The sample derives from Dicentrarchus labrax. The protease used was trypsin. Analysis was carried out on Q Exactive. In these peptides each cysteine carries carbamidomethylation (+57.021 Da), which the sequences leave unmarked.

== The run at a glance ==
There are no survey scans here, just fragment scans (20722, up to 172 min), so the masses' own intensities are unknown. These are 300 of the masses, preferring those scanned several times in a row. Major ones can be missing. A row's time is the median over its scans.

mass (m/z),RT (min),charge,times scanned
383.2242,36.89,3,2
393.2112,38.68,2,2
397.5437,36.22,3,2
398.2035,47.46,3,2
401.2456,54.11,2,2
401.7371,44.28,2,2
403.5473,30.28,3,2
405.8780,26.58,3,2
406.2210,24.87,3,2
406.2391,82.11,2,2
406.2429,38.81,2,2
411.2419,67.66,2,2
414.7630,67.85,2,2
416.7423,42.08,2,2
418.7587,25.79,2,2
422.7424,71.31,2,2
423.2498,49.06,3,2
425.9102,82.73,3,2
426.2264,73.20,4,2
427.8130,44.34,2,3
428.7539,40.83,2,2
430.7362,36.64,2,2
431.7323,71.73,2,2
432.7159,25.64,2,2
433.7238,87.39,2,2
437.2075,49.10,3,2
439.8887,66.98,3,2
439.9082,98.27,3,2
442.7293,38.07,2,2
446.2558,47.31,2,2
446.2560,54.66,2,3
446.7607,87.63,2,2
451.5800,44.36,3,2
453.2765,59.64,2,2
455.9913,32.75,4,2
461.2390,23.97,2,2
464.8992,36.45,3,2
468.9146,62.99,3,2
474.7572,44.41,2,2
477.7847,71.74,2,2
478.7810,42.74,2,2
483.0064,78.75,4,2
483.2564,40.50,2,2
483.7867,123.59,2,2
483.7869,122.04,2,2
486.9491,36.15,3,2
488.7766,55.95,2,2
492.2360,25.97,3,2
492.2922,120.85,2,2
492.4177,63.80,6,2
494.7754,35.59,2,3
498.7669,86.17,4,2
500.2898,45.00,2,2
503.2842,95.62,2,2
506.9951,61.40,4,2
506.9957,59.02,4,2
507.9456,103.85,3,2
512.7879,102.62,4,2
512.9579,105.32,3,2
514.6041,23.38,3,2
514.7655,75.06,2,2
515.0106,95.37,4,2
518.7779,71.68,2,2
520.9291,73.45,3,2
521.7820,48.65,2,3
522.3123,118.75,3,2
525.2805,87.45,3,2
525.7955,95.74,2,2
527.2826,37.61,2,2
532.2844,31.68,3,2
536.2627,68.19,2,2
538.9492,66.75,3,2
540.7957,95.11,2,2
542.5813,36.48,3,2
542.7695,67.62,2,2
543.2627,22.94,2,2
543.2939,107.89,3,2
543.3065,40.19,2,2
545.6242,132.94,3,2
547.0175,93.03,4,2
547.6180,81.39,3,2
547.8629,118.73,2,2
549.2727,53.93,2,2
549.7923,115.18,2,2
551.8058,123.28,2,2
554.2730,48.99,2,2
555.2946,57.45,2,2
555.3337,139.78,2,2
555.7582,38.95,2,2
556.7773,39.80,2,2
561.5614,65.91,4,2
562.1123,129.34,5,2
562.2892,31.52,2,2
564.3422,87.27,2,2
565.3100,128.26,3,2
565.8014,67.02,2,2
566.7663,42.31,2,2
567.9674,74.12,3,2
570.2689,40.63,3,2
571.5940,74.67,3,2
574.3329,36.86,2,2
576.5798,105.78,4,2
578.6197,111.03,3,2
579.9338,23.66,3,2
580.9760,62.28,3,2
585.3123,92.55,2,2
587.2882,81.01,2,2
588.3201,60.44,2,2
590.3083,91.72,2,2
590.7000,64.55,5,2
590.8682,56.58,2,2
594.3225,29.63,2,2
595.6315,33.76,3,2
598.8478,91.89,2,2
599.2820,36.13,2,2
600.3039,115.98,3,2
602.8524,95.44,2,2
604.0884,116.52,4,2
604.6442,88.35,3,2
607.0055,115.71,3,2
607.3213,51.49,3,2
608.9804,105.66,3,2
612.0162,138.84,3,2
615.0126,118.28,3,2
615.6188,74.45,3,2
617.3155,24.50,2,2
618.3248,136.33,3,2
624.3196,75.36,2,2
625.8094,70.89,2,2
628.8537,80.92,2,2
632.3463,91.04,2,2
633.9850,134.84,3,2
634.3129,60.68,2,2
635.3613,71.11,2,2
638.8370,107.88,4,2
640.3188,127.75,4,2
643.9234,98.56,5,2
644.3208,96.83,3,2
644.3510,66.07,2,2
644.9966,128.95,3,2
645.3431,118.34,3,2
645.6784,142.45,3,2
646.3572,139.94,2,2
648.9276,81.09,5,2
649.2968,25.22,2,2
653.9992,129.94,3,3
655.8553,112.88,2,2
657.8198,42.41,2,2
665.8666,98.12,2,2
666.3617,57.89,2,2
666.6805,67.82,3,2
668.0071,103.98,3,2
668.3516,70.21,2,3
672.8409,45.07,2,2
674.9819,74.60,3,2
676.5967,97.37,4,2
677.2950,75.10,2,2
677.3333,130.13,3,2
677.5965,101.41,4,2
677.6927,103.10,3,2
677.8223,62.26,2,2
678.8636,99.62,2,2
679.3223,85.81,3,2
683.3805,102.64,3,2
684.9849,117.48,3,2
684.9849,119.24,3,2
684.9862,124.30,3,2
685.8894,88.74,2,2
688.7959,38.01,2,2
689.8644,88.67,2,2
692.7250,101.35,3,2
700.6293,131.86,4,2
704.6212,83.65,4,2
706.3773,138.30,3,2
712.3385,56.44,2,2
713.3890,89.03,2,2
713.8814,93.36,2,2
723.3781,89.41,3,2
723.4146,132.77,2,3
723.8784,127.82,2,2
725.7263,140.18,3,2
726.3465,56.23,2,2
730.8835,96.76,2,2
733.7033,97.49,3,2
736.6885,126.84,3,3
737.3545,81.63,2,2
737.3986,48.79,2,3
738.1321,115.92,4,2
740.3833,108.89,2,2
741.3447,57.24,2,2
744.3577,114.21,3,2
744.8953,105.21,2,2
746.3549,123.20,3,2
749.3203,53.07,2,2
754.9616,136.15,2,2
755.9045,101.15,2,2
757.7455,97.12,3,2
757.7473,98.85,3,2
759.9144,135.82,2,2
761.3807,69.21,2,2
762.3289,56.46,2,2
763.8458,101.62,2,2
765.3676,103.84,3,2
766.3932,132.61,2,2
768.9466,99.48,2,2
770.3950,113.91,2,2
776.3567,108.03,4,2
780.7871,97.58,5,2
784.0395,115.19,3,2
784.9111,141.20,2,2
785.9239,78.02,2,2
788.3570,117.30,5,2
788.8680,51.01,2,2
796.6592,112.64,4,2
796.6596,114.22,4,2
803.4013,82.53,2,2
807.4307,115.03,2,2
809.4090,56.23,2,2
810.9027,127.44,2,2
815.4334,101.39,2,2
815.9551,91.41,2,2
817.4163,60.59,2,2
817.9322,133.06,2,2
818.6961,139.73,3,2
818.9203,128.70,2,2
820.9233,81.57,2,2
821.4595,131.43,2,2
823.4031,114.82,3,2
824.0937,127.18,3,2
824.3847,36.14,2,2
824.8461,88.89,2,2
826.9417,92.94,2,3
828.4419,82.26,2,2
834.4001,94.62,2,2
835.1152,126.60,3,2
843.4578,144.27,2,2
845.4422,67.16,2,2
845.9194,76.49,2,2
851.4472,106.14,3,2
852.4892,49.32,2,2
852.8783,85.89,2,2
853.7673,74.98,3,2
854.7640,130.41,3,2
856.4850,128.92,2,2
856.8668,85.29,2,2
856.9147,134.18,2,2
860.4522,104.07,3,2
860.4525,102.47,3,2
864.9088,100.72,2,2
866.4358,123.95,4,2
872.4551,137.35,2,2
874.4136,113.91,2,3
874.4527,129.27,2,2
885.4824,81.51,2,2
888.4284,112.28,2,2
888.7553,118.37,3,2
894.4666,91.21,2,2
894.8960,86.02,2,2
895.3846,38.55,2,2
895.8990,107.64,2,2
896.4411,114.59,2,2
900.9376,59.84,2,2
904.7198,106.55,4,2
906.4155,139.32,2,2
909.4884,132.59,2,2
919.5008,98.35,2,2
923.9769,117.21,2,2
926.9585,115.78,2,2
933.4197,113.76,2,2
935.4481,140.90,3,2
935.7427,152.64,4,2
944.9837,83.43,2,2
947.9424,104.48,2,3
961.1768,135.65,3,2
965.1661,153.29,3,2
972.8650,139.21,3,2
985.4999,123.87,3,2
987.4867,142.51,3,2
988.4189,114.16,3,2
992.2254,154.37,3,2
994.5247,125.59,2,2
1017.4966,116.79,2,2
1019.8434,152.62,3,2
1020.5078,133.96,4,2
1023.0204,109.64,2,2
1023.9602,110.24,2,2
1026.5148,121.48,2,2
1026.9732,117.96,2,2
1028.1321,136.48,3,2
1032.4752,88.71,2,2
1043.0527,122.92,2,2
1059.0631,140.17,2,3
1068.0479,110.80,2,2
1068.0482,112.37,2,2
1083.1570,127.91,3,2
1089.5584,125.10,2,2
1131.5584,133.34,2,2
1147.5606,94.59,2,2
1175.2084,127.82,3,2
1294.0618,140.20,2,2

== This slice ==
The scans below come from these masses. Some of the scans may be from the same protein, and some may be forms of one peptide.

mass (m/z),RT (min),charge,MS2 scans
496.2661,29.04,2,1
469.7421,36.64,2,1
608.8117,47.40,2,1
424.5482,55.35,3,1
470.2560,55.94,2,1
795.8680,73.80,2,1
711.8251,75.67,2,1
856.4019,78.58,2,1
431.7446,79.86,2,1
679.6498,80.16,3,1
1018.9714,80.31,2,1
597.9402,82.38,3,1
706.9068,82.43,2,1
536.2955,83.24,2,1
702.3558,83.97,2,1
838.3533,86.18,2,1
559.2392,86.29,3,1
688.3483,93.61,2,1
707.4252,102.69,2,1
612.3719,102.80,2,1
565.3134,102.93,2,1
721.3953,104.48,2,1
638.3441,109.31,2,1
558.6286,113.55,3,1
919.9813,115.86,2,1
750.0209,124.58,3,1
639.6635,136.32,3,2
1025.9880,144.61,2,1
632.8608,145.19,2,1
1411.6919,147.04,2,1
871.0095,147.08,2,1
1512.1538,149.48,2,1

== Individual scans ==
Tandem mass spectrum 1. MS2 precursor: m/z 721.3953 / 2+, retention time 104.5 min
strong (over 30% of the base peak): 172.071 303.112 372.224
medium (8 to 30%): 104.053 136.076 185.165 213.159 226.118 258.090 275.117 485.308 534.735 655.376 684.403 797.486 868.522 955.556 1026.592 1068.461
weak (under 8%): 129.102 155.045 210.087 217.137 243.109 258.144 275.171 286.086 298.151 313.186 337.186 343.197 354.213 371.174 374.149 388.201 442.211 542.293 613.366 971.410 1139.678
First choice: GNMIASALAQIPQK
Posterior probability: 99%
Protein: UDP-glucuronosyltransferase (A0A8C4DCV4)
Ion assignments: 104.05 = M immonium, 129.10 = y1-H2O, 155.05 = b2-NH3, 172.07 = b2, 226.12 = PQ internal, 258.14 = y2-NH3, 275.12 = a3, 275.17 = y2, 286.09 = b3-NH3, 303.11 = b3, 313.19 = LAQ internal, 343.20 = IASA internal, 354.21 = y3-H2O, 372.22 = y3, 485.31 = y4, 613.37 = y5, 684.40 = y6, 797.49 = y7, 868.52 = y8, 955.56 = y9, 1026.59 = y10, 1139.68 = y11

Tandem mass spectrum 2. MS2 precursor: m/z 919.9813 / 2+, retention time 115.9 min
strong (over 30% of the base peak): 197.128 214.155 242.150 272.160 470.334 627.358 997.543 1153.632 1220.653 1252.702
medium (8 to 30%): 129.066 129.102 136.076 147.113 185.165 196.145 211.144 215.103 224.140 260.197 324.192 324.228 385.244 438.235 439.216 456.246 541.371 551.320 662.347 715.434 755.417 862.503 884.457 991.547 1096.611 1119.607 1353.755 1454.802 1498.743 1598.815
First choice: QIVDYTQEFSSAPLLK
Posterior probability: 99%
Protein: Cytochrome P450 4V2 (LOC127354052, A0A8C4INV9)
Ion assignments: 129.10 = y1-H2O, 136.08 = Y immonium, 147.11 = y1, 211.14 = PL internal, 214.16 = a2, 215.10 = VD internal, 224.14 = b2-H2O, 242.15 = b2, 260.20 = y2, 324.19 = b3-NH3, 324.23 = PLL internal, 438.24 = b4-H2O, 439.22 = b4-NH3, 456.25 = b4, 470.33 = y4, 541.37 = y5, 715.43 = y7, 862.50 = y8, 991.55 = y9, 1119.61 = y10, 1220.65 = y11, 1498.74 = y13

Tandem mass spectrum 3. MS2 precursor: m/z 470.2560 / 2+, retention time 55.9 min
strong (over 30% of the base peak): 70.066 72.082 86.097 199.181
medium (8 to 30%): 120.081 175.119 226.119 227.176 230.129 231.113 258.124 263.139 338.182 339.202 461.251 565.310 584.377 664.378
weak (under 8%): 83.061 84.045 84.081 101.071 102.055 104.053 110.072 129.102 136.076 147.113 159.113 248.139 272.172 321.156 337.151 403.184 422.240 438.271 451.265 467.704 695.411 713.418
First choice: QFVNIYR
Posterior probability: 99%
Protein: 2-oxoglutarate and iron dependent oxygenase domain containing 3 (ogfod3, E6ZGI8)
Ion assignments: 72.08 = V immonium, 84.05 = Q-NH3 immonium, 86.10 = L/I immonium, 101.07 = a1, 120.08 = F immonium, 136.08 = Y immonium, 175.12 = y1, 248.14 = a2, 258.12 = b2-H2O, 321.16 = y2-NH3, 338.18 = y2, 451.27 = y3, 461.25 = precursor-H2O 2+, 565.31 = y4, 664.38 = y5

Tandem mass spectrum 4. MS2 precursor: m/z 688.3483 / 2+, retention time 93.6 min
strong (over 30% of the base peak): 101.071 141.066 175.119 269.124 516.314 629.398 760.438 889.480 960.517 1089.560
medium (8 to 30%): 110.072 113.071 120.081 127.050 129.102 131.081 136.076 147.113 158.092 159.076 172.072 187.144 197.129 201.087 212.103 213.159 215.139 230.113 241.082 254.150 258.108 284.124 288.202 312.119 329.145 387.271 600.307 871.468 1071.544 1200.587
First choice: GTQEAEMLEVLR
Posterior probability: 99%
Protein: Oxygen-dependent coproporphyrinogen-III oxidase, mitochondrial (cpox, A0A8P4G6V9)
Ion assignments: 101.07 = Q immonium, 131.08 = a2, 141.07 = b2-H2O, 158.09 = y1-NH3, 159.08 = b2, 175.12 = y1, 201.09 = EA internal, 212.10 = TQ-H2O internal, 213.16 = VL internal, 230.11 = TQ internal, 258.11 = QE internal, 269.12 = b3-H2O, 288.20 = y2, 329.15 = QEA internal, 387.27 = y3, 516.31 = y4, 600.31 = y10-H2O 2+, 629.40 = y5, 760.44 = y6, 871.47 = y7-H2O, 889.48 = y7, 960.52 = y8, 1071.54 = y9-H2O, 1089.56 = y9, 1200.59 = y10-NH3

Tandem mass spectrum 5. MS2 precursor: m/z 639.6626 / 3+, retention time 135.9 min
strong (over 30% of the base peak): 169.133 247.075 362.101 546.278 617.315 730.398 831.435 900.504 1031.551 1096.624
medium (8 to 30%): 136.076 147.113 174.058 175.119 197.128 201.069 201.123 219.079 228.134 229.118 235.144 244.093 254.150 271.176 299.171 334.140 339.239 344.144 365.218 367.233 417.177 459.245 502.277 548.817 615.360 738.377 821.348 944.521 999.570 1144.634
First choice: MDQEGFLPVGLIASFHR
Posterior probability: 99%
Protein: HTH La-type RNA-binding domain-containing protein (larp1, A0A8C4F0T7)
Ion assignments: 169.13 = PV-CO internal, 175.12 = y1, 197.13 = PV internal, 219.08 = a2, 244.09 = DQ internal, 247.08 = b2, 254.15 = PVG internal, 334.14 = EGF internal, 367.23 = LPVG internal, 459.25 = y3, 546.28 = y4, 548.82 = y10 2+, 617.32 = y5, 730.40 = y6, 821.35 = b7, 900.50 = y8, 999.57 = y9, 1096.62 = y10

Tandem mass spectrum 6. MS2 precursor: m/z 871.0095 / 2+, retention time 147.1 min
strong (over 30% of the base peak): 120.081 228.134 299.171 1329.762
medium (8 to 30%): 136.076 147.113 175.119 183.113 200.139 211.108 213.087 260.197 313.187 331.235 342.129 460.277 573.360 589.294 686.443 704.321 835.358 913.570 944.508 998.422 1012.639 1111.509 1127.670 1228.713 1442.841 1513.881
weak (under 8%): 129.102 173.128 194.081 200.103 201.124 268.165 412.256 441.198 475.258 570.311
First choice: VQALTTDVNLILEALK
Posterior probability: 99%
Protein: HTH La-type RNA-binding domain-containing protein (larp1, A0A8C4F0T7)
Ion assignments: 129.10 = y1-H2O, 147.11 = y1, 200.10 = QA internal, 200.14 = a2, 211.11 = b2-NH3, 228.13 = b2, 260.20 = y2, 299.17 = b3, 313.19 = QAL internal, 331.24 = y3, 412.26 = b4, 460.28 = y4, 573.36 = y5, 686.44 = y6, 913.57 = y8, 1012.64 = y9, 1127.67 = y10, 1228.71 = y11, 1329.76 = y12, 1442.84 = y13, 1513.88 = y14

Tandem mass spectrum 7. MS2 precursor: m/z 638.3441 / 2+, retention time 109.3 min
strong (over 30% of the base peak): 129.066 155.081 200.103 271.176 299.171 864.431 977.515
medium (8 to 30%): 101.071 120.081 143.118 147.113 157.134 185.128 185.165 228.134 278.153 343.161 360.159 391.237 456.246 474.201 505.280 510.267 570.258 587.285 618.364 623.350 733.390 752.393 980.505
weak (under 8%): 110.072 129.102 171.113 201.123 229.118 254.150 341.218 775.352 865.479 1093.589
First choice: GAAVIMDLNIMK
Posterior probability: 99%
Protein: UDP-glucuronosyltransferase (A0A8C4DCV4)
Ion assignments: 101.07 = a2, 129.07 = b2, 129.10 = y1-H2O, 143.12 = AV-CO internal, 147.11 = y1, 171.11 = AV internal, 200.10 = b3, 201.12 = DL-CO internal, 228.13 = LN internal, 229.12 = DL internal, 271.18 = a4, 278.15 = y2, 299.17 = b4, 341.22 = LNI internal, 343.16 = DLN internal, 360.16 = IMD internal, 391.24 = y3, 456.25 = DLNI internal, 474.20 = MDLN internal, 505.28 = y4, 618.36 = y5, 733.39 = y6, 864.43 = y7, 977.52 = y8

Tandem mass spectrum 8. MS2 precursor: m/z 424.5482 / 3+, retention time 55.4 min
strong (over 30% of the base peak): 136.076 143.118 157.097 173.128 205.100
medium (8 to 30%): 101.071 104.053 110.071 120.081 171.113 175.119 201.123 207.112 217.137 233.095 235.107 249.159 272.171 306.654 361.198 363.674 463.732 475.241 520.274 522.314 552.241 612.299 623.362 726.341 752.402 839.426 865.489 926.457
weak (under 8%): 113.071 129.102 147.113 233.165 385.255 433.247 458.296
First choice: TMLSLNHNWR
Posterior probability: 99%
Protein: aldose reductase (LOC127359132, A0A8C4I0I2)
Ion assignments: 104.05 = M immonium, 110.07 = H immonium, 175.12 = y1, 205.10 = a2, 233.10 = b2, 306.65 = y4 2+, 361.20 = y2, 363.67 = y5 2+, 463.73 = y7 2+, 475.24 = y3, 520.27 = y8 2+, 612.30 = y4, 726.34 = y5, 839.43 = y6, 926.46 = y7

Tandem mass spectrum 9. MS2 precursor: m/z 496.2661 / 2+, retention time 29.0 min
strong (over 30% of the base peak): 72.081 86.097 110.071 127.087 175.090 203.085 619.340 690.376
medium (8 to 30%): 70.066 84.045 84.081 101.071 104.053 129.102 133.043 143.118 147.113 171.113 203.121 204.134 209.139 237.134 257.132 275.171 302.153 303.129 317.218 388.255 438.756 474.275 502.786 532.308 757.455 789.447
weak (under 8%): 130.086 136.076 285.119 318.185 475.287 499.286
First choice: AMVASGSALGK
Posterior probability: 99%
Protein: Adenylate kinase 2, mitochondrial (AK2, A0A8C4GWE1)
Ion assignments: 72.08 = V immonium, 84.08 = K-NH3 immonium, 86.10 = L/I immonium, 104.05 = M immonium, 129.10 = y1-H2O, 130.09 = y1-NH3, 143.12 = VA-CO internal, 147.11 = y1, 171.11 = VA internal, 175.09 = a2, 203.09 = b2, 204.13 = y2, 302.15 = b3, 303.13 = ASGS internal, 317.22 = y3, 388.26 = y4, 475.29 = y5, 532.31 = y6, 619.34 = y7, 690.38 = y8, 789.45 = y9

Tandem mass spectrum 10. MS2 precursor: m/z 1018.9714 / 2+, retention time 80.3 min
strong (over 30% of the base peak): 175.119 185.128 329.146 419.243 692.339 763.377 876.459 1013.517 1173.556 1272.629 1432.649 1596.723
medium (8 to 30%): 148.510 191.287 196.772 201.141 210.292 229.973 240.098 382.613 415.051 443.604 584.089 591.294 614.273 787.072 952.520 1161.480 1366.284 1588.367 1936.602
First choice: LAEQYCVCHLATGDMLR
Posterior probability: 99%
Protein: Adenylate kinase 2, mitochondrial (AK2, A0A8C4GWE1)
Ion assignments: 175.12 = y1, 185.13 = b2, 329.15 = AEQ internal, 419.24 = y3, 591.29 = y5, 692.34 = y6, 763.38 = y7, 876.46 = y8, 1013.52 = y9, 1161.48 = b9, 1173.56 = y10, 1272.63 = y11, 1432.65 = y12

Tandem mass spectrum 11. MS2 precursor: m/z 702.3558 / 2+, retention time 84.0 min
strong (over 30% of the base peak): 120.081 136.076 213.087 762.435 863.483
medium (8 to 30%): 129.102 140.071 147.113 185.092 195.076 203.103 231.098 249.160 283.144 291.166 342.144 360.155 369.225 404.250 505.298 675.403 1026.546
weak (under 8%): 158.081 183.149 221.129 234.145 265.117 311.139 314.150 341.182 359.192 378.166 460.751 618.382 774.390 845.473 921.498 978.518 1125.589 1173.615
First choice: ETFYTSGLTLGSK
Posterior probability: 99%
Protein: Profilin (LOC127364445, A0A8P4GBD8)
Ion assignments: 120.08 = F immonium, 129.10 = y1-H2O, 136.08 = Y immonium, 147.11 = y1, 203.10 = a2, 213.09 = b2-H2O, 231.10 = b2, 234.15 = y2, 265.12 = YT internal, 283.14 = FY-CO internal, 291.17 = y3, 311.14 = FY internal, 359.19 = TSGL internal, 360.16 = b3-H2O, 378.17 = b3, 404.25 = y4, 505.30 = y5, 618.38 = y6, 675.40 = y7, 762.44 = y8, 845.47 = y9-H2O, 863.48 = y9, 1026.55 = y10, 1173.62 = y11

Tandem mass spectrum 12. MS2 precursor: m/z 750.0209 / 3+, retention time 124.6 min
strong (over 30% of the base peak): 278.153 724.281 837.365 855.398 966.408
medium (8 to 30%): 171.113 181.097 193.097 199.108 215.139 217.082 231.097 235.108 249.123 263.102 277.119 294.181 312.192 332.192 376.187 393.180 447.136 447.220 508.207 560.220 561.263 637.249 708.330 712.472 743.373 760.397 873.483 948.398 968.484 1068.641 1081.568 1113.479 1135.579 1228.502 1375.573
First choice: IKENFQLFDFELSEDDMK
Posterior probability: 99%
Protein: aldose reductase (LOC127359132, A0A8C4I0I2)
Ion assignments: 217.08 = SE internal, 235.11 = FD-CO internal, 249.12 = FE-CO internal, 263.10 = FD internal, 277.12 = FE internal, 278.15 = y2, 376.19 = LFD internal, 393.18 = y3, 447.14 = SEDD internal, 508.21 = y4, 637.25 = y5, 724.28 = y6, 743.37 = b6-NH3, 760.40 = b6, 837.37 = y7, 873.48 = b7, 948.40 = y8-H2O, 966.41 = y8, 1113.48 = y9, 1135.58 = b9, 1228.50 = y10, 1375.57 = y11

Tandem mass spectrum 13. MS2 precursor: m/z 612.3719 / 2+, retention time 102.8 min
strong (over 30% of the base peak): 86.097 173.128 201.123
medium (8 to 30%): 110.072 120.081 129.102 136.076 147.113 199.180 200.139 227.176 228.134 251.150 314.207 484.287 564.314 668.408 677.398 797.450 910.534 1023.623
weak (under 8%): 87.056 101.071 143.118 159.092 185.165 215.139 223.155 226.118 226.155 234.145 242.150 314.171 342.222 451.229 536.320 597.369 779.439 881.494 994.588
First choice: SLLLEALHLSK
Posterior probability: 99%
Protein: Proline dehydrogenase (PRODH2, E6ZH40)
Ion assignments: 86.10 = L/I immonium, 110.07 = H immonium, 129.10 = y1-H2O, 147.11 = y1, 173.13 = a2, 199.18 = LL-CO internal, 201.12 = b2, 223.16 = LH-CO internal, 227.18 = LL internal, 234.15 = y2, 251.15 = LH internal, 314.17 = LEA internal, 314.21 = b3, 451.23 = EALH internal, 484.29 = y4, 597.37 = y5, 668.41 = y6, 779.44 = y7-H2O, 797.45 = y7, 910.53 = y8, 1023.62 = y9

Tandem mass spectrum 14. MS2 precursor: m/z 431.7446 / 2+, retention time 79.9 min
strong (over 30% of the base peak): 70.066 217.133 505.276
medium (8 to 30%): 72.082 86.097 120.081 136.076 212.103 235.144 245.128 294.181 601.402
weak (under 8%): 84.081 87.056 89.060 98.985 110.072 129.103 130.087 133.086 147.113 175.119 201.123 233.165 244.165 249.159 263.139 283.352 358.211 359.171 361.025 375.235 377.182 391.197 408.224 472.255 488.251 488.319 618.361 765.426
First choice: PFLPNFK
Posterior probability: 99%
Protein: UDP-glucuronosyltransferase (A0A8C4DCV4)
Ion assignments: 70.07 = P immonium, 84.08 = K-NH3 immonium, 86.10 = L/I immonium, 87.06 = N immonium, 120.08 = F immonium, 129.10 = y1-H2O, 130.09 = y1-NH3, 147.11 = y1, 212.10 = PN internal, 217.13 = a2, 245.13 = b2, 294.18 = y2, 358.21 = b3, 359.17 = PNF internal, 391.20 = y3-NH3, 408.22 = y3, 472.26 = FLPN internal, 488.25 = y4-NH3, 505.28 = y4, 618.36 = y5, 765.43 = y6

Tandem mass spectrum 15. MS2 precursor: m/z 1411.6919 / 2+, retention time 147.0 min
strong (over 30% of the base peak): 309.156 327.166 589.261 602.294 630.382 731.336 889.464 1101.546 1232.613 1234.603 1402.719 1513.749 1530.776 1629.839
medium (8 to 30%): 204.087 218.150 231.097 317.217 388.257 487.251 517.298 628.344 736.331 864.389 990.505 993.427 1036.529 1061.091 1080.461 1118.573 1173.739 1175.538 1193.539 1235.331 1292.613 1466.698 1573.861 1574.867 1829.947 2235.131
First choice: FDPTQFQESIVQGLNQTGSDLEAVAK
Posterior probability: 99%
Protein: W2 domain-containing protein (A0A8P4GCZ6)
Ion assignments: 218.15 = y2, 309.16 = PTQ-H2O internal, 317.22 = y3, 327.17 = PTQ internal, 388.26 = y4, 517.30 = y5, 589.26 = b5, 602.29 = PTQFQ internal, 630.38 = y6, 731.34 = PTQFQE internal, 736.33 = b6, 864.39 = b7, 889.46 = y9, 990.51 = y10, 993.43 = b8, 1080.46 = b9, 1101.55 = y11-NH3, 1118.57 = y11, 1175.54 = b10-H2O, 1193.54 = b10, 1232.61 = y12, 1292.61 = b11, 1402.72 = y14, 1513.75 = y15-NH3, 1530.78 = y15, 1629.84 = y16, 1829.95 = y18

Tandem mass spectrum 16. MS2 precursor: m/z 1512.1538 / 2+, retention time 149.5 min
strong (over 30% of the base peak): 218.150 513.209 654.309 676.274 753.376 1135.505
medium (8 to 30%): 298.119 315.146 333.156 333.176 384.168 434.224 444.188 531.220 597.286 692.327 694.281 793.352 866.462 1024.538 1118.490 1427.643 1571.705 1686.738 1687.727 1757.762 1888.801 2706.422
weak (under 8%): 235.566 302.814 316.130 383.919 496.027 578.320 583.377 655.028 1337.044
First choice: (+42.01)-SWQSYVDNLMADGSCQDSAIVGYTDAK
Posterior probability: 99%
Protein: Profilin (LOC127364445, A0A8P4GBD8)
Ion assignments: 218.15 = y2, 298.12 = b2-H2O, 315.15 = WQ internal, 316.13 = b2, 333.18 = y3, 434.22 = y4, 444.19 = b3, 513.21 = b4-H2O, 531.22 = b4, 597.29 = y5, 654.31 = y6, 676.27 = b5-H2O, 694.28 = b5, 753.38 = y7, 793.35 = b6, 866.46 = y8, 1024.54 = y10, 1118.49 = b9-NH3, 1135.51 = b9, 1427.64 = y13, 1571.71 = y15, 1686.74 = y16, 1687.73 = y16 M+1, 1757.76 = y17, 1888.80 = y18

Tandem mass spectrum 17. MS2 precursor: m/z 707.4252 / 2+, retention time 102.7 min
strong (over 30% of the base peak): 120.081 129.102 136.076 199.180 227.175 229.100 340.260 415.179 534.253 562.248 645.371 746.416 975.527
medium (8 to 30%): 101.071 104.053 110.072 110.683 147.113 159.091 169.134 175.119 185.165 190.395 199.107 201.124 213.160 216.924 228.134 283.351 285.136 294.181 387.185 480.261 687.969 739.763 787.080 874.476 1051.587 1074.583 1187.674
First choice: ILIVTQTPPYLR
Posterior probability: 65%
Not ruled out: ILIVTQTPPYIR 30%
The sequence fits with Ile and with Leu.
Protein: HTH La-type RNA-binding domain-containing protein (larp1, A0A8C4F0T7)
Ion assignments (best match): 101.07 = Q immonium, 136.08 = Y immonium, 175.12 = y1, 185.17 = IV-CO internal, 199.11 = TP internal, 199.18 = a2, 201.12 = VT internal, 213.16 = IV internal, 227.18 = b2, 340.26 = b3, 645.37 = y5, 746.42 = y6, 874.48 = y7, 975.53 = y8, 1074.58 = y9, 1187.67 = y10

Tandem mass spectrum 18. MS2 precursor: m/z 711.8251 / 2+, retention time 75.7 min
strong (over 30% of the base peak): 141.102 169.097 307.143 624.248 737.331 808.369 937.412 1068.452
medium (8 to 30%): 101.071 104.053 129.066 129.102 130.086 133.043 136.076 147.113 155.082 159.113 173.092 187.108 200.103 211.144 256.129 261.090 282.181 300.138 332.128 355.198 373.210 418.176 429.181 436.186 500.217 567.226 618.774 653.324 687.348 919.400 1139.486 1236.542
First choice: VSPAMEALGMECK
Posterior probability: 99%
Protein: 14 kDa phosphohistidine phosphatase (si:dkey-51e6.1, A0A8P4KIE5)
Ion assignments: 104.05 = M immonium, 129.10 = y1-H2O, 130.09 = y1-NH3, 133.04 = C(cam) immonium, 147.11 = y1, 159.11 = a2, 169.10 = b2-H2O, 187.11 = b2, 256.13 = SPA internal, 261.09 = ME internal, 300.14 = PAM internal, 307.14 = y2, 332.13 = AME internal, 355.20 = b4, 418.18 = y3-H2O, 429.18 = PAME internal, 436.19 = y3, 500.22 = PAMEA internal, 567.23 = y4, 618.77 = y11 2+, 624.25 = y5, 737.33 = y6, 808.37 = y7, 919.40 = y8-H2O, 937.41 = y8, 1068.45 = y9, 1139.49 = y10, 1236.54 = y11

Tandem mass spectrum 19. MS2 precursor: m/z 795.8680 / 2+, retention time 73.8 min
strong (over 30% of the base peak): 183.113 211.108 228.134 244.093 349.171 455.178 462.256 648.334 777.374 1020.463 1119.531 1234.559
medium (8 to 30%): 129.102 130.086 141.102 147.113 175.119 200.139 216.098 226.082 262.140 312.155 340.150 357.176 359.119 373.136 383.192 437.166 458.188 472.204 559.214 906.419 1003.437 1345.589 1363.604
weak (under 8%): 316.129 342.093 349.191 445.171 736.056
First choice: LNEDVNEEWISDK
Posterior probability: 99%
Protein: NADH-ubiquinone oxidoreductase 75 kDa subunit, mitochondrial (A0A8C4P134)
Ion assignments: 129.10 = y1-H2O, 130.09 = y1-NH3, 147.11 = y1, 200.14 = a2, 211.11 = b2-NH3, 216.10 = NE-CO internal, 226.08 = NE-H2O internal, 228.13 = b2, 244.09 = NE internal, 262.14 = y2, 316.13 = EW internal, 340.15 = b3-NH3, 349.17 = y3, 357.18 = b3, 359.12 = NED internal, 373.14 = NEE internal, 445.17 = EEW internal, 455.18 = b4-NH3, 458.19 = NEDV internal, 462.26 = y4, 472.20 = b4, 559.21 = NEEW internal, 648.33 = y5, 777.37 = y6, 906.42 = y7, 1003.44 = y8-NH3, 1020.46 = y8, 1119.53 = y9, 1234.56 = y10, 1345.59 = y11-H2O, 1363.60 = y11

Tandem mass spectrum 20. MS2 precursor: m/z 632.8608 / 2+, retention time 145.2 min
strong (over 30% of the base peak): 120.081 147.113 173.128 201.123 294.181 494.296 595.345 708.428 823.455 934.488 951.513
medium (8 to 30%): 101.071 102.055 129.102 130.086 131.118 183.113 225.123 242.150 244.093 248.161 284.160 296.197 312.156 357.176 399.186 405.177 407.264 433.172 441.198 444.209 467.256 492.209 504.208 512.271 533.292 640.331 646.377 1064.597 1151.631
First choice: ISIQDITSLFK
Posterior probability: 99%
Protein: Caspase-6 (LOC127355418, A0A8C4EN58)
Ion assignments: 101.07 = Q immonium, 120.08 = F immonium, 129.10 = y1-H2O, 130.09 = y1-NH3, 147.11 = y1, 173.13 = a2, 183.11 = b2-H2O, 201.12 = b2, 242.15 = IQ internal, 244.09 = QD internal, 294.18 = y2, 296.20 = b3-H2O, 357.18 = IQD internal, 407.26 = y3, 444.21 = SIQD internal, 467.26 = y8-H2O 2+, 494.30 = y4, 595.35 = y5, 708.43 = y6, 823.46 = y7, 934.49 = y8-NH3, 951.51 = y8, 1064.60 = y9, 1151.63 = y10

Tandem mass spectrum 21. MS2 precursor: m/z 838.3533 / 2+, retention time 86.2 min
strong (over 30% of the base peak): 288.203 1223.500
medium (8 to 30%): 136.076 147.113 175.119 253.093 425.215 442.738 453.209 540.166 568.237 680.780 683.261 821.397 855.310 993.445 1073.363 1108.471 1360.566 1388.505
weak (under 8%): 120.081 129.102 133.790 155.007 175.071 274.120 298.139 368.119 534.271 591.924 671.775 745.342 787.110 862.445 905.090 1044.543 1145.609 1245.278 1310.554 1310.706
First choice: DSLHDDGDWTMDIR
Posterior probability: 99%
Protein: Profilin (LOC127364445, A0A8P4GBD8)
Ion assignments: 175.07 = a2, 175.12 = y1, 253.09 = HD internal, 288.20 = y2, 298.14 = b3-H2O, 368.12 = HDD internal, 425.22 = a4, 453.21 = b4, 534.27 = y4, 568.24 = b5, 671.78 = y11-H2O 2+, 680.78 = y11 2+, 683.26 = b6, 821.40 = y6, 855.31 = b8, 993.45 = y8, 1108.47 = y9, 1223.50 = y10, 1360.57 = y11, 1388.51 = b12

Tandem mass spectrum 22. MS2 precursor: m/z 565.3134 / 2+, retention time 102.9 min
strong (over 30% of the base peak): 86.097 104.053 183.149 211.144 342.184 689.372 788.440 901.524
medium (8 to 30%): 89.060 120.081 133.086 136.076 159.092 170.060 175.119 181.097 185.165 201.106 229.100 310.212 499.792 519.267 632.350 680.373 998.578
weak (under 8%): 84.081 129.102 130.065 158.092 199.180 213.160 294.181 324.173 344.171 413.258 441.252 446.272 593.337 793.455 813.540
First choice: MPIVGLGTWR
Posterior probability: 99%
Protein: aldose reductase (LOC127359132, A0A8C4I0I2)
Ion assignments: 86.10 = L/I immonium, 104.05 = M immonium, 158.09 = y1-NH3, 159.09 = W immonium, 175.12 = y1, 183.15 = PI-CO internal, 185.17 = IV-CO internal, 201.11 = a2, 211.14 = PI internal, 213.16 = IV internal, 229.10 = b2, 310.21 = PIV internal, 324.17 = b3-H2O, 342.18 = b3, 344.17 = y2-NH3, 413.26 = a4, 441.25 = b4, 499.79 = y9 2+, 519.27 = y4, 632.35 = y5, 689.37 = y6, 788.44 = y7, 901.52 = y8, 998.58 = y9

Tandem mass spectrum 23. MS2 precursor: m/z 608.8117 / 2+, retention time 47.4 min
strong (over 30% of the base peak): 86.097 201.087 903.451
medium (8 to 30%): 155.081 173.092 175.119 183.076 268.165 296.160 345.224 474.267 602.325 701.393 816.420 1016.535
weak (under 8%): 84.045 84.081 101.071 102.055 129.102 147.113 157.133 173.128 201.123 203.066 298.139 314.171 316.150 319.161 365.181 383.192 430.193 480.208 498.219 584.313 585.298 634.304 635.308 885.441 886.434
First choice: EAISDVQEGIR
Posterior probability: 99%
Protein: Adenylate kinase 2, mitochondrial (AK2, A0A8C4GWE1)
Ion assignments: 84.05 = E-H2O immonium, 86.10 = L/I immonium, 101.07 = Q immonium, 102.06 = a1, 173.09 = a2, 173.13 = IS-CO internal, 175.12 = y1, 183.08 = b2-H2O, 201.09 = b2, 201.12 = IS internal, 203.07 = SD internal, 296.16 = b3-H2O, 298.14 = ISD-H2O internal, 314.17 = b3, 316.15 = ISD internal, 345.22 = y3, 383.19 = b4-H2O, 430.19 = SDVQ internal, 474.27 = y4, 498.22 = b5-H2O, 584.31 = y5-H2O, 585.30 = y5-NH3, 602.33 = y5, 701.39 = y6, 816.42 = y7, 885.44 = y8-H2O, 903.45 = y8, 1016.54 = y9

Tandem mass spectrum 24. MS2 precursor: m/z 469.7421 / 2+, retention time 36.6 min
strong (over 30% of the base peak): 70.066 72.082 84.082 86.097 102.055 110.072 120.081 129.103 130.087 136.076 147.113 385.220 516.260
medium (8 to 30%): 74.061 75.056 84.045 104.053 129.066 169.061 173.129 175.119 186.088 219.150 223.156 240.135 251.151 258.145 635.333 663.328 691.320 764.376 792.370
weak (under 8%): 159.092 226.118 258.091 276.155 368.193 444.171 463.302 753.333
First choice: RLDMFEK
Posterior probability: 95%
Protein: 26S proteasome non-ATPase regulatory subunit 1 (psmd1, A0A8P4KFW8)
Ion assignments: 84.05 = E-H2O immonium, 84.08 = K-NH3 immonium, 86.10 = L/I immonium, 102.06 = E immonium, 104.05 = M immonium, 120.08 = F immonium, 129.10 = y1-H2O, 130.09 = y1-NH3, 147.11 = y1, 258.15 = y2-H2O, 276.16 = y2, 368.19 = b3-NH3, 385.22 = b3, 516.26 = b4, 635.33 = a5, 663.33 = b5, 764.38 = a6, 792.37 = b6

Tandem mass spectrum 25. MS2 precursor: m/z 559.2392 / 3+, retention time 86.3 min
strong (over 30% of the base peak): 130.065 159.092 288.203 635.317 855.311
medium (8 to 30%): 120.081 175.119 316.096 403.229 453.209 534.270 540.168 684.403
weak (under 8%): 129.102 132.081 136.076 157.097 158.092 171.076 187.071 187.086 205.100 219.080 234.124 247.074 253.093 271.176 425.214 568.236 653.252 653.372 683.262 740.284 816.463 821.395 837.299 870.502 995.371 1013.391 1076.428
Same neutral mass as scan 21, at another charge and at about the same time. The peaks in common include scan 21's b4, b5, b6, b8, y1, y2, y4 and y6.
First choice: DSLHDDGDWTMDIR
Posterior probability: 99%
Protein: Profilin (LOC127364445, A0A8P4GBD8)
Ion assignments: 158.09 = y1-NH3, 159.09 = W immonium, 175.12 = y1, 219.08 = MD-CO internal, 247.07 = MD internal, 253.09 = HD internal, 271.18 = y2-NH3, 288.20 = y2, 403.23 = y3, 425.21 = a4, 453.21 = b4, 534.27 = y4, 568.24 = b5, 635.32 = y5, 683.26 = b6, 740.28 = b7, 821.40 = y6, 837.30 = b8-H2O, 855.31 = b8

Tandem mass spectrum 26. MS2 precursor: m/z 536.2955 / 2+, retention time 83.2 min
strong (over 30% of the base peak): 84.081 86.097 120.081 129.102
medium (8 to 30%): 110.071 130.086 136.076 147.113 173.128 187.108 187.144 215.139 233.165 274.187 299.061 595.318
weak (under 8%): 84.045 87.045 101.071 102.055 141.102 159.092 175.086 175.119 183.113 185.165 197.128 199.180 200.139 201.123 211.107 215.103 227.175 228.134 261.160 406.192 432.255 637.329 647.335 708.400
First choice: LSYLYSLGR
Posterior probability: 99%
Protein: Sushi domain-containing protein 2 (susd2, A0A8C4NT08)
Ion assignments: 86.10 = L/I immonium, 136.08 = Y immonium, 173.13 = a2, 175.12 = y1, 183.11 = b2-H2O, 201.12 = b2, 432.26 = y4, 595.32 = y5, 708.40 = y6

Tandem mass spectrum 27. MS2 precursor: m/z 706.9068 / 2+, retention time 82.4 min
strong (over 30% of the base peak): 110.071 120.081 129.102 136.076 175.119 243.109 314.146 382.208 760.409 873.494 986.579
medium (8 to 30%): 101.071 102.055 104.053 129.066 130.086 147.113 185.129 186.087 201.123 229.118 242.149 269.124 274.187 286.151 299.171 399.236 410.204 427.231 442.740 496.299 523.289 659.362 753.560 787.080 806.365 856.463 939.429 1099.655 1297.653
First choice: GANAIIITYALHR
Posterior probability: 99%
Protein: Cytochrome P450 4V2 (LOC127354052, A0A8C4INV9)
Ion assignments: 101.07 = a2, 110.07 = H immonium, 129.07 = b2, 136.08 = Y immonium, 175.12 = y1, 185.13 = AI internal, 186.09 = AN internal, 243.11 = b3, 286.15 = a4, 299.17 = NAI internal, 314.15 = b4, 399.24 = a5, 410.20 = b5-NH3, 427.23 = b5, 496.30 = y4, 523.29 = b6-NH3, 659.36 = y5, 760.41 = y6, 856.46 = y7-NH3, 873.49 = y7, 986.58 = y8, 1099.66 = y9

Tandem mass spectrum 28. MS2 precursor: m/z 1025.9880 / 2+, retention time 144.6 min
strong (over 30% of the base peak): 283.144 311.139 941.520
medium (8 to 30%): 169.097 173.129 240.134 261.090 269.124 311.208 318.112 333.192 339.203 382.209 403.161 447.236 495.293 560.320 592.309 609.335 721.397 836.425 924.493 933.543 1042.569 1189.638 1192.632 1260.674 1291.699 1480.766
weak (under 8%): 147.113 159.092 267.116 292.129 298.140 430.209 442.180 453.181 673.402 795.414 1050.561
First choice: FYMEGYAFTPGNLLNWK
Posterior probability: 99%
Protein: Pentraxin family member (LOC127373085, A0A8C4HUZ1)
Ion assignments: 147.11 = y1, 159.09 = W immonium, 261.09 = ME internal, 269.12 = PGN internal, 283.14 = a2, 292.13 = GYA internal, 311.14 = b2, 318.11 = MEG internal, 333.19 = y2, 382.21 = PGNL internal, 430.21 = y3-NH3, 442.18 = b3, 447.24 = y3, 495.29 = PGNLL internal, 560.32 = y4, 609.34 = PGNLLN internal, 673.40 = y5, 924.49 = y8-NH3, 941.52 = y8, 1042.57 = y9, 1189.64 = y10, 1260.67 = y11, 1480.77 = y13

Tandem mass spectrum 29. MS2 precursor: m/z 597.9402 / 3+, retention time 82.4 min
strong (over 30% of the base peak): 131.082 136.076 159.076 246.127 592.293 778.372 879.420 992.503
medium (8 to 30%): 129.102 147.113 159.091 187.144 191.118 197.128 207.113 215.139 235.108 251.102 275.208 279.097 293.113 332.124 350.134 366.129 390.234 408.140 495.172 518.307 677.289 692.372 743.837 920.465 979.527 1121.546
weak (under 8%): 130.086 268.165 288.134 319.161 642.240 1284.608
First choice: SAFSDYEITWSDDKK
Posterior probability: 99%
Protein: 14 kDa phosphohistidine phosphatase (si:dkey-51e6.1, A0A8P4KIE5)
Ion assignments: 129.10 = y1-H2O, 130.09 = y1-NH3, 131.08 = a2, 136.08 = Y immonium, 147.11 = y1, 159.08 = b2, 159.09 = W immonium, 187.14 = IT-CO internal, 197.13 = IT-H2O internal, 207.11 = FS-CO internal, 215.14 = IT internal, 235.11 = FS internal, 251.10 = DY-CO internal, 275.21 = y2, 279.10 = DY internal, 288.13 = b3-H2O, 293.11 = YE internal, 332.12 = FSD-H2O internal, 350.13 = FSD internal, 366.13 = SDY internal, 390.23 = y3, 408.14 = DYE internal, 495.17 = SDYE internal, 592.29 = y5, 743.84 = y12 2+, 778.37 = y6, 879.42 = y7, 992.50 = y8, 1121.55 = y9, 1284.61 = y10

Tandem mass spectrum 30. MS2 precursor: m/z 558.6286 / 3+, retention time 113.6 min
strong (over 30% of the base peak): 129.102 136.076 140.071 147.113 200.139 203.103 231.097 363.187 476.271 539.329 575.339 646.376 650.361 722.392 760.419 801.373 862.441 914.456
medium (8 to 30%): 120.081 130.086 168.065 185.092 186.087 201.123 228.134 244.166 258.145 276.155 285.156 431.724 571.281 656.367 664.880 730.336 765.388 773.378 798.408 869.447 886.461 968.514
First choice: TEDLRDAINAVISEK
Posterior probability: 99%
Protein: UDP-glucuronosyltransferase (A0A8C4DCV4)
Ion assignments: 129.10 = y1-H2O, 130.09 = y1-NH3, 147.11 = y1, 186.09 = NA internal, 200.14 = IN-CO internal, 201.12 = IS internal, 203.10 = a2, 228.13 = IN internal, 231.10 = b2, 258.15 = y2-H2O, 276.16 = y2, 285.16 = NAV internal, 363.19 = y3, 476.27 = y4, 575.34 = y5, 646.38 = y6, 656.37 = y12-NH3 2+, 664.88 = y12 2+, 722.39 = y13 2+, 730.34 = b6, 760.42 = y7, 773.38 = a7, 801.37 = b7, 886.46 = a8, 914.46 = b8

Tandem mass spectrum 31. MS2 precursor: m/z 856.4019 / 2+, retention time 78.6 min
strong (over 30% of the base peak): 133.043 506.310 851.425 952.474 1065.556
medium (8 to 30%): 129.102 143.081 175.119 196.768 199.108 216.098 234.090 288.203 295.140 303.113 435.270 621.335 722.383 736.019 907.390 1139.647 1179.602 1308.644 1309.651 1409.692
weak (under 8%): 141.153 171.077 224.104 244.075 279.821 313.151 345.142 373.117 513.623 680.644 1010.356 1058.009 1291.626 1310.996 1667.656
First choice: AACTENLTETDAFIR
Posterior probability: 99%
Protein: Caspase-6 (LOC127355418, A0A8C4EN58)
Ion assignments: 133.04 = C(cam) immonium, 143.08 = b2, 175.12 = y1, 288.20 = y2, 303.11 = b3, 345.14 = TEN internal, 435.27 = y3, 506.31 = y4, 621.34 = y5, 722.38 = y6, 851.43 = y7, 952.47 = y8, 1065.56 = y9, 1179.60 = y10, 1291.63 = y11-NH3, 1308.64 = y11, 1309.65 = y11 M+1, 1409.69 = y12

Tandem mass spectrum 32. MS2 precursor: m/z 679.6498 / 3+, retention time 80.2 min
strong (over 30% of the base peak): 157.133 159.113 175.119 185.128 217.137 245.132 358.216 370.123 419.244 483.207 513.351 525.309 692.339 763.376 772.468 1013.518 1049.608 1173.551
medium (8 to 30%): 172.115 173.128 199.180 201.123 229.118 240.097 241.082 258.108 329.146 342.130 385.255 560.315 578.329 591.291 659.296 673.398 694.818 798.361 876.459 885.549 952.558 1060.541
The same neutral mass as scan 10, at another charge and at about the same time. Recurring here: scan 10's y1, y3, y5, y6, y7, y8, y9 and y10.
First choice: LAEQYCVCHLATGDMLR
Posterior probability: 99%
Protein: Adenylate kinase 2, mitochondrial (AK2, A0A8C4GWE1)
Ion assignments: 157.13 = a2, 175.12 = y1, 185.13 = b2, 329.15 = AEQ internal, 419.24 = y3, 591.29 = y5, 692.34 = y6, 763.38 = y7, 798.36 = y13 2+, 876.46 = y8, 1013.52 = y9, 1173.55 = y10

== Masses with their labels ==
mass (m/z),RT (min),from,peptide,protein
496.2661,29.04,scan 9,AMVASGSALGK,AK2
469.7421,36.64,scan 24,RLDMFEK,psmd1
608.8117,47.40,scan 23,EAISDVQEGIR,AK2
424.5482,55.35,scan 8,TMLSLNHNWR,aldose reductase (A0A8C4I0I2)
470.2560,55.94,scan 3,QFVNIYR,ogfod3
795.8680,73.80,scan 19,LNEDVNEEWISDK,"NADH-ubiquinone oxidoreductase 75 kDa subunit, mitochondrial (A0A8C4P134)"
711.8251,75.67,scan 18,VSPAMEALGMECK,si:dkey-51e6.1
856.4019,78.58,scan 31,AACTENLTETDAFIR,Caspase-6 (A0A8C4EN58)
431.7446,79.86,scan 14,PFLPNFK,UDP-glucuronosyltransferase (A0A8C4DCV4)
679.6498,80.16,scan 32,LAEQYCVCHLATGDMLR,AK2
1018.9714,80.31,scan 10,LAEQYCVCHLATGDMLR,AK2
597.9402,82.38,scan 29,SAFSDYEITWSDDKK,si:dkey-51e6.1
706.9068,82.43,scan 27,GANAIIITYALHR,Cytochrome P450 4V2 (A0A8C4INV9)
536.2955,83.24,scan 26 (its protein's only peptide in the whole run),LSYLYSLGR,susd2 (rests on one peptide)
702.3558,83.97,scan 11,ETFYTSGLTLGSK,Profilin (A0A8P4GBD8)
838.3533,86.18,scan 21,DSLHDDGDWTMDIR,Profilin (A0A8P4GBD8)
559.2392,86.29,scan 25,DSLHDDGDWTMDIR,Profilin (A0A8P4GBD8)
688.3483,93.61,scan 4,GTQEAEMLEVLR,cpox
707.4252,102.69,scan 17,ILIVTQTPPYLR (I or L uncertain),larp1
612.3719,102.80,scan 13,SLLLEALHLSK,PRODH2
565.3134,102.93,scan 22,MPIVGLGTWR,aldose reductase (A0A8C4I0I2)
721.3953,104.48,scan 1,GNMIASALAQIPQK,UDP-glucuronosyltransferase (A0A8C4DCV4)
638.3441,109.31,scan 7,GAAVIMDLNIMK,UDP-glucuronosyltransferase (A0A8C4DCV4)
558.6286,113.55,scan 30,TEDLRDAINAVISEK,UDP-glucuronosyltransferase (A0A8C4DCV4)
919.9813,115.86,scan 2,QIVDYTQEFSSAPLLK,Cytochrome P450 4V2 (A0A8C4INV9)
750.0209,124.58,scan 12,IKENFQLFDFELSEDDMK,aldose reductase (A0A8C4I0I2)
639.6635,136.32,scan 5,MDQEGFLPVGLIASFHR,larp1
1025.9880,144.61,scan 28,FYMEGYAFTPGNLLNWK,Pentraxin family member (A0A8C4HUZ1)
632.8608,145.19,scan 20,ISIQDITSLFK,Caspase-6 (A0A8C4EN58)
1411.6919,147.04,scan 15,FDPTQFQESIVQGLNQTGSDLEAVAK,W2 domain-containing protein (A0A8P4GCZ6)
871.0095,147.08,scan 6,VQALTTDVNLILEALK,larp1
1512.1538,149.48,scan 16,(+42.01)-SWQSYVDNLMADGSCQDSAIVGYTDAK,Profilin (A0A8P4GBD8)

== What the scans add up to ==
- Scans 1, 7, 14 and 30: 4 peptides of UDP-glucuronosyltransferase (A0A8C4DCV4). These scans cover residues 270-276, 322-335 and 411-437 of its 530 residues.
- Scans 2 and 27: 2 peptides of Cytochrome P450 4V2 (LOC127354052, A0A8C4INV9). These scans cover residues 75-90 and 411-423 of its 522 residues.
- Scans 5, 6 and 17: 3 peptides of HTH La-type RNA-binding domain-containing protein (larp1, A0A8C4F0T7). These scans cover residues 429-461 and 659-670 of its 1117 residues.
- Scans 8, 12 and 22: 3 peptides of aldose reductase (LOC127359132, A0A8C4I0I2). These scans cover residues 13-22 and 270-297 of its 319 residues.
- Scans 9, 10, 23 and 32: 3 peptides of Adenylate kinase 2, mitochondrial (AK2, A0A8C4GWE1). These scans cover residues 9-19 and 37-64 of its 243 residues.
- Scans 11, 16, 21 and 25: 3 peptides of Profilin (LOC127364445, A0A8P4GBD8). These scans cover residues 2-28, 56-68 and 75-88 of its 139 residues.
- Scans 18 and 29: 2 peptides of 14 kDa phosphohistidine phosphatase (si:dkey-51e6.1, A0A8P4KIE5). These scans cover residues 77-89 and 128-142 of its 142 residues.
- Scans 20 and 31: 2 peptides of Caspase-6 (LOC127355418, A0A8C4EN58). These scans cover residues 20-34 and 142-152 of its 298 residues.